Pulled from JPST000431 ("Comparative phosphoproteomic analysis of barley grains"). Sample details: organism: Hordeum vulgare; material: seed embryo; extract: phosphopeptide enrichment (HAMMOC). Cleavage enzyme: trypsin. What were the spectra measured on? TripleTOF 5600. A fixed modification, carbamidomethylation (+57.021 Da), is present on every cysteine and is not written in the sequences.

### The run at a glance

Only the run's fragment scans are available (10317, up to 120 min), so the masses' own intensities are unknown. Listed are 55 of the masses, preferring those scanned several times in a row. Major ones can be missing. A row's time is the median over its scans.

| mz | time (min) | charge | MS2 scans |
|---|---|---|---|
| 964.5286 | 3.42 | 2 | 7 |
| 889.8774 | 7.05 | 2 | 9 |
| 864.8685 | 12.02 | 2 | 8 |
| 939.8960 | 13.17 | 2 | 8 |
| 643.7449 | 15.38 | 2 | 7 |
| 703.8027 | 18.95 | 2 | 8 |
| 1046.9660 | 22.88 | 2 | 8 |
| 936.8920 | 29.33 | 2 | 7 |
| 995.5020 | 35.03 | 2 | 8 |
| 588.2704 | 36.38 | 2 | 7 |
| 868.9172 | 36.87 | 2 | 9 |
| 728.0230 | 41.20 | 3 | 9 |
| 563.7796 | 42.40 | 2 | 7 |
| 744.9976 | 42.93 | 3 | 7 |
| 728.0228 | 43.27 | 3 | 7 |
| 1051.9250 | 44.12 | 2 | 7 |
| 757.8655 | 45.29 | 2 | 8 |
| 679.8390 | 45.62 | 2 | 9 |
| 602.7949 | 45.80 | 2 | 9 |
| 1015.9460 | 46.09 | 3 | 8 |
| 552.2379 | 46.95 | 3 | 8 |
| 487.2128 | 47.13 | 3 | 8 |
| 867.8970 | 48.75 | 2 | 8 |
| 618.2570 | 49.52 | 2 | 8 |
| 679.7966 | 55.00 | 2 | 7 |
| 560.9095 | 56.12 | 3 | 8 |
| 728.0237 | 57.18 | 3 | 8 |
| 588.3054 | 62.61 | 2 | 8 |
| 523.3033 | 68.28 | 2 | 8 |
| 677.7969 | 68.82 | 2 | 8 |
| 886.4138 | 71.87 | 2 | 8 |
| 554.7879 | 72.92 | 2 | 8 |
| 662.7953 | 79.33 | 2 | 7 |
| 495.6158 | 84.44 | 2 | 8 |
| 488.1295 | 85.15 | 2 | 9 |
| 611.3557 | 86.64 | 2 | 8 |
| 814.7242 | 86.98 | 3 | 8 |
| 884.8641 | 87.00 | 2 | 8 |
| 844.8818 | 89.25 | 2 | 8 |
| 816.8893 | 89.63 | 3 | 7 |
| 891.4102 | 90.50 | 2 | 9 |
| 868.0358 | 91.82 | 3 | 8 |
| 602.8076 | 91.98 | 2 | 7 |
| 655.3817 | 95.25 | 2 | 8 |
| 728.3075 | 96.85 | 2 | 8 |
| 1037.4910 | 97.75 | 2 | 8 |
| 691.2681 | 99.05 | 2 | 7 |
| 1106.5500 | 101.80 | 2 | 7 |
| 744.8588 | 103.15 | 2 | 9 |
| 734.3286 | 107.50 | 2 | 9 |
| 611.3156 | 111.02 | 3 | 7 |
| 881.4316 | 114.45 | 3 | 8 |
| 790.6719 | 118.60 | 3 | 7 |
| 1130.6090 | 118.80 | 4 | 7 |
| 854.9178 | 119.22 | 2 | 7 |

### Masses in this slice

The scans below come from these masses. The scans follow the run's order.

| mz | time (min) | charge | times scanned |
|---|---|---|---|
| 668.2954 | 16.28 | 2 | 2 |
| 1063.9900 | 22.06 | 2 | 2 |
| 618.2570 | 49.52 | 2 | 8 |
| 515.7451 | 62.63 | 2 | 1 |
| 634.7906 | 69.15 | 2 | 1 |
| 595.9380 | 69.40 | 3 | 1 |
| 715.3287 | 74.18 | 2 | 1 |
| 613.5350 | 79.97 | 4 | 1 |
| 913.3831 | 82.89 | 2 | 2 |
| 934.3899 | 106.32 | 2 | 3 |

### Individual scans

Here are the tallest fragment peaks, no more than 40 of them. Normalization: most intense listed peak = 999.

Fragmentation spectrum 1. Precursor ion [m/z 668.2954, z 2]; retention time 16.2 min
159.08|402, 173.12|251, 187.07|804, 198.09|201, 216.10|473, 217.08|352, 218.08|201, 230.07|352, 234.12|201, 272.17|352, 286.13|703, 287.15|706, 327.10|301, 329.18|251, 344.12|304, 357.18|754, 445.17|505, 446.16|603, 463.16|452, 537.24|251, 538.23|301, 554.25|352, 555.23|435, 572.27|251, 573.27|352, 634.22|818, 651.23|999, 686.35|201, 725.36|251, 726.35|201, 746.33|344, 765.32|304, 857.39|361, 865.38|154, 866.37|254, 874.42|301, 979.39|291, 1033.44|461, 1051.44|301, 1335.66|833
Suggested sequence: DAVANTLGMGGDNT, probable
Fragment matches: 159.08 is a2 | 187.07 is b2 | 216.10 is y2-H2O | 217.08 is y2-NH3 | 230.07 is int DN | 286.13 is b3 | 329.18 is a4 | 344.12 is int GGDN | 357.18 is b4 | 445.17 is y5-H2O | 554.25 is b6-H2O | 555.23 is b6-NH3 | 572.27 is b6 | 634.22 is y7-NH3 | 651.23 is y7 | 746.33 is y8-H2O | 865.38 is y9 | 979.39 is y10 | 1033.44 is y11-NH3

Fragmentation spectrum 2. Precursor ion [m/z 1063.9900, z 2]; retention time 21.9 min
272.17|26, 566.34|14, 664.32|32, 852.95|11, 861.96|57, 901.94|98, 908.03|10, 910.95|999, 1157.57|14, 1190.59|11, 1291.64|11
Suggested sequence: unknown

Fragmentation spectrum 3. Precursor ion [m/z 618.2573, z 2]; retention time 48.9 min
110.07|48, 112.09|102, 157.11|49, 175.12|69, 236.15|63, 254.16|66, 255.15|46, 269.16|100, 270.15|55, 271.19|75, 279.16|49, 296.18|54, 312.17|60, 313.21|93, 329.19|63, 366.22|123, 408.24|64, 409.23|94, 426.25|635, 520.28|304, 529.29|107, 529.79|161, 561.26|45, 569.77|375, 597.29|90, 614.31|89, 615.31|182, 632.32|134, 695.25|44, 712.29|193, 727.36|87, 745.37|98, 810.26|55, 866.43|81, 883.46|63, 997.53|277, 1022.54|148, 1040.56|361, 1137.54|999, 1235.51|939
Suggested sequence: RRS(ph)YS(ph)PPGR, favoured; else RRSY(ph)S(ph)PPGR, outside chance
The doubt is over which residue is modified.
Fragment matches (top candidate): 112.09 is imm. R-NH3 | 157.11 is y1-H2O | 175.12 is y1 | 296.18 is b2-NH3 | 312.17 is y3-NH3 | 313.21 is b2 | 329.19 is y3 | 426.25 is y4 | 712.29 is b5-H3PO4 | 810.26 is b5 | 1235.51 is precursor

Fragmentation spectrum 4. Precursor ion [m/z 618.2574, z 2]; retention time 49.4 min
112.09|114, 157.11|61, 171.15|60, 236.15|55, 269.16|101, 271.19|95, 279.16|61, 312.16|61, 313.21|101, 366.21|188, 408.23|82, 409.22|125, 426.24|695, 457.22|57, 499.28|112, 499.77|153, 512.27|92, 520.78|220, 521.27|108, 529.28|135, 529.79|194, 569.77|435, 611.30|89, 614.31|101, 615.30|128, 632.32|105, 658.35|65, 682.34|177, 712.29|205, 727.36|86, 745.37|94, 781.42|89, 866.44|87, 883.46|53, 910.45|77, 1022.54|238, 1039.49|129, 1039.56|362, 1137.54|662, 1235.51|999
Suggested sequence: RRS(ph)YS(ph)PPGR, uncertain; else RRSY(ph)S(ph)PPGR, outside chance
The doubt is over which residue is modified.
Fragment matches (top candidate): 112.09 is imm. R-NH3 | 157.11 is y1-H2O | 312.16 is y3-NH3 | 313.21 is b2 | 408.23 is y4-H2O | 409.22 is y4-NH3 | 426.24 is y4 | 712.29 is b5-H3PO4 | 1235.51 is precursor

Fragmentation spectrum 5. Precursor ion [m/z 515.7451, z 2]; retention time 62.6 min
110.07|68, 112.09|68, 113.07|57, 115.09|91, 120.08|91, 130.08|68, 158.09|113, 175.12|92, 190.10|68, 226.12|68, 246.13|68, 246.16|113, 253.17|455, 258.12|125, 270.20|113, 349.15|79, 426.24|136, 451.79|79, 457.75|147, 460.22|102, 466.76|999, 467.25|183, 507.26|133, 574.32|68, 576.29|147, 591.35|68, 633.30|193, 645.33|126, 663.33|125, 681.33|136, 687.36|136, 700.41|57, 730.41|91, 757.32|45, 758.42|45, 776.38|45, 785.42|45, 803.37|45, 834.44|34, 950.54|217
Suggested sequence: LRSS(ph)FNAR, uncertain
Fragment matches: 112.09 is imm. R-NH3 | 120.08 is imm. F | 175.12 is y1 | 246.16 is y2 | 253.17 is b2-NH3 | 270.20 is b2 | 426.24 is b4-H3PO4 | 466.76 is precursor-H3PO4²⁺ | 507.26 is y4 | 576.29 is y5-H3PO4 | 663.33 is y6-H3PO4 | 687.36 is b6-H3PO4

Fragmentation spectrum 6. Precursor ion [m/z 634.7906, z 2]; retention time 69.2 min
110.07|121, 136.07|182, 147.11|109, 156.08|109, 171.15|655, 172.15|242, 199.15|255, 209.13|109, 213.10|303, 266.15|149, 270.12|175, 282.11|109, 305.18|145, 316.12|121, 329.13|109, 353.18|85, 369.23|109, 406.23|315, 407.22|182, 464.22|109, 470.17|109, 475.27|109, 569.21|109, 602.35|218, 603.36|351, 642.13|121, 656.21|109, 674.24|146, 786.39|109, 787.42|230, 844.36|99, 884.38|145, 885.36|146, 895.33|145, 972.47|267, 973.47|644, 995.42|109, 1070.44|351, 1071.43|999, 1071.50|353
Suggested sequence: VVGEDS(ph)PVTSAK, secure
Fragment matches: 147.11 is y1 | 171.15 is a2 | 199.15 is b2 | 305.18 is y3 | 406.23 is y4 | 602.35 is y6 | 786.39 is y8-H3PO4 | 884.38 is y8 | 972.47 is y10-H3PO4 | 995.42 is y9-H2O | 1070.44 is y10

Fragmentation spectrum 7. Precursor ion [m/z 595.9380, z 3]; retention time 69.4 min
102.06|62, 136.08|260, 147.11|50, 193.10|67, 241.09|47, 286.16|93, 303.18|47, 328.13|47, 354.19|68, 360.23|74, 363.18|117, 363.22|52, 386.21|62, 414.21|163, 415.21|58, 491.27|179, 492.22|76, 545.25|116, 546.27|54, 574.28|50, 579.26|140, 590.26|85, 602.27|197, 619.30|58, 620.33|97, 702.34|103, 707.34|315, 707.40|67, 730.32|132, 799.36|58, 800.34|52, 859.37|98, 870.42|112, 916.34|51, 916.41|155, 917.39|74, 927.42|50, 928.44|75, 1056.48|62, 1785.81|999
Suggested sequence: REQMGQEGYSEMGRK, secure
Fragment matches: 102.06 is imm. E | 136.08 is imm. Y | 147.11 is y1 | 360.23 is y3 | 386.21 is a3 | 414.21 is b3 | 491.27 is y4 | 545.25 is b4 | 574.28 is a5 | 590.26 is precursor-NH3³⁺ | 602.27 is b5 | 620.33 is y5 | 707.34 is y6 | 730.32 is b6 | 859.37 is b7 | 870.42 is y7 | 916.41 is b8 | 1056.48 is y9 | 1785.81 is precursor

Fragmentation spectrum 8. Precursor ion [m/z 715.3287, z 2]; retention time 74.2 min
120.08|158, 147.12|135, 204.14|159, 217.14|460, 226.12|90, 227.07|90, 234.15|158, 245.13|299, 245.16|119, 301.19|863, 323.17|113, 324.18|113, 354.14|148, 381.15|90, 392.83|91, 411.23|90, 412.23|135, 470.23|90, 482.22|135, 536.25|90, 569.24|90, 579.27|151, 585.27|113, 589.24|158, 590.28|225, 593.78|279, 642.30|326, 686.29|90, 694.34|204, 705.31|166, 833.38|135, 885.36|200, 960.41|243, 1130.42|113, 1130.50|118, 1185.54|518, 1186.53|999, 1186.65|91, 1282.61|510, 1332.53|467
Suggested sequence: FPPQQQDCQPGK, probable
Fragment matches: 120.08 is imm. F | 147.12 is y1 | 204.14 is y2 | 217.14 is a2 | 245.13 is b2 | 301.19 is y3 | 324.18 is b3-H2O | 470.23 is b4 | 686.29 is y6-H2O | 960.41 is y8 | 1185.54 is y10 | 1282.61 is y11

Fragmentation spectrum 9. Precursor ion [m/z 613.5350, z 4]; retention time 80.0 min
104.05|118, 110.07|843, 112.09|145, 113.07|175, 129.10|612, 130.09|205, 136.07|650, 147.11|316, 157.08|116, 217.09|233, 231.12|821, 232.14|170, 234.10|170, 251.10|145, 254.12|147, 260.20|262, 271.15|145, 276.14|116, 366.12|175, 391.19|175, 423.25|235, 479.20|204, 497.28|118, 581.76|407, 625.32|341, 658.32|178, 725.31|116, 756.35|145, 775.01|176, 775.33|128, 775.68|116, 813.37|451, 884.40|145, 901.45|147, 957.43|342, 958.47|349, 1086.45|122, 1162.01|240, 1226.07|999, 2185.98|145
Suggested sequence: KHGGRPESGKDESEGSGMSDYLK, probable
Fragment matches: 104.05 is imm. M | 110.07 is imm. H | 129.10 is y1-H2O | 130.09 is y1-NH3 | 136.07 is imm. Y | 147.11 is y1 | 260.20 is y2 | 271.15 is int GGR | 423.25 is y3 | 625.32 is y5 | 756.35 is y6 | 775.01 is y22³⁺ | 813.37 is y7 | 957.43 is y9 | 1086.45 is y10 | 1162.01 is y22²⁺ | 2185.98 is y21

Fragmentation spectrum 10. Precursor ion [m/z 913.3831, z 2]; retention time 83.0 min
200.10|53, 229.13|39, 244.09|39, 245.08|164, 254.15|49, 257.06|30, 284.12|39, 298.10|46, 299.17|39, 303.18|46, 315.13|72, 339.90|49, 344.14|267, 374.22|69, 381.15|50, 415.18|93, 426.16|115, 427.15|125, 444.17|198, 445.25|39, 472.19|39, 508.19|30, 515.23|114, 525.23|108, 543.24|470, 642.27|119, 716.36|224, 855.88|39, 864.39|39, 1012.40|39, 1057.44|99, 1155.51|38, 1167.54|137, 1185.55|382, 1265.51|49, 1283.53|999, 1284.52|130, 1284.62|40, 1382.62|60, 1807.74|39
Suggested sequence: AQDEVPESSS(ph)PSSAAAGR, uncertain; else AQDEVPESS(ph)SPSSAAAGR, outside chance; else AQDEVPESSSPS(ph)SAAAGR, outside chance; else AQDEVPESSSPSS(ph)AAAGR, outside chance
The doubt is over which residue is modified.
Fragment matches (top candidate): 200.10 is b2 | 245.08 is int DE | 298.10 is b3-NH3 | 303.18 is y3 | 315.13 is b3 | 344.14 is int DEV | 374.22 is y4 | 426.16 is b4-H2O | 427.15 is b4-NH3 | 444.17 is b4 | 445.25 is y5 | 525.23 is b5-H2O | 543.24 is b5 | 642.27 is y13²⁺ | 716.36 is y8 | 864.39 is precursor-H3PO4²⁺ | 1057.44 is y11 | 1185.55 is y13-H3PO4 | 1265.51 is y13-H2O | 1283.53 is y13 | 1284.62 is y14-H3PO4 | 1382.62 is y14

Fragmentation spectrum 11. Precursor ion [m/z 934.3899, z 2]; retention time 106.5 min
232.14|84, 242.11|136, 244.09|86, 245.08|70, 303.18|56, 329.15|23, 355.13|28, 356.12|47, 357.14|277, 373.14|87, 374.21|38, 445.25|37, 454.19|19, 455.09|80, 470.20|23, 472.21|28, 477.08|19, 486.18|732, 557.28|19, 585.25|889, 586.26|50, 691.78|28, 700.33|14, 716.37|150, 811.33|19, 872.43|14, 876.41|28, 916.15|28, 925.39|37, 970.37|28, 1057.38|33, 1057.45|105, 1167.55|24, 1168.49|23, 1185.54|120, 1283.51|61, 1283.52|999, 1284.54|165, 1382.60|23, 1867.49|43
Suggested sequence: (ac)-AQDEVPESSS(ph)PSSAAAGR, favoured; else (ac)-AQDEVPESS(ph)SPSSAAAGR, outside chance; else (ac)-AQDEVPES(ph)SSPSSAAAGR, outside chance
The doubt is over which residue is modified.
Fragment matches (top candidate): 232.14 is y2 | 242.11 is b2 | 244.09 is int QD | 245.08 is int DE | 303.18 is y3 | 329.15 is a3 | 357.14 is b3 | 373.14 is int QDE | 374.21 is y4 | 445.25 is y5 | 486.18 is b4 | 585.25 is b5 | 716.37 is y8 | 811.33 is b7 | 872.43 is y10-H3PO4 | 925.39 is precursor-H2O²⁺ | 1057.45 is y11 | 1185.54 is y13-H3PO4 | 1283.52 is y13 | 1382.60 is y14

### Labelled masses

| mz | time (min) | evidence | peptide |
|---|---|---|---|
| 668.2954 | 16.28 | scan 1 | DAVANTLGMGGDNT |
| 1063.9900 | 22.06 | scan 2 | unknown |
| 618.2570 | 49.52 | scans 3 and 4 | RRS(ph)YS(ph)PPGR (site uncertain) |
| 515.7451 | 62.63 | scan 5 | LRSS(ph)FNAR (uncertain) |
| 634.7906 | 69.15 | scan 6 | VVGEDS(ph)PVTSAK |
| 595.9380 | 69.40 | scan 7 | REQMGQEGYSEMGRK |
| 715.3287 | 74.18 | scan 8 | FPPQQQDCQPGK |
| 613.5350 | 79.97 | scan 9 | KHGGRPESGKDESEGSGMSDYLK |
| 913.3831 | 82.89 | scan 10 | AQDEVPESSS(ph)PSSAAAGR (site uncertain) |
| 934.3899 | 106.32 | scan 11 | (ac)-AQDEVPESSS(ph)PSSAAAGR (site uncertain) |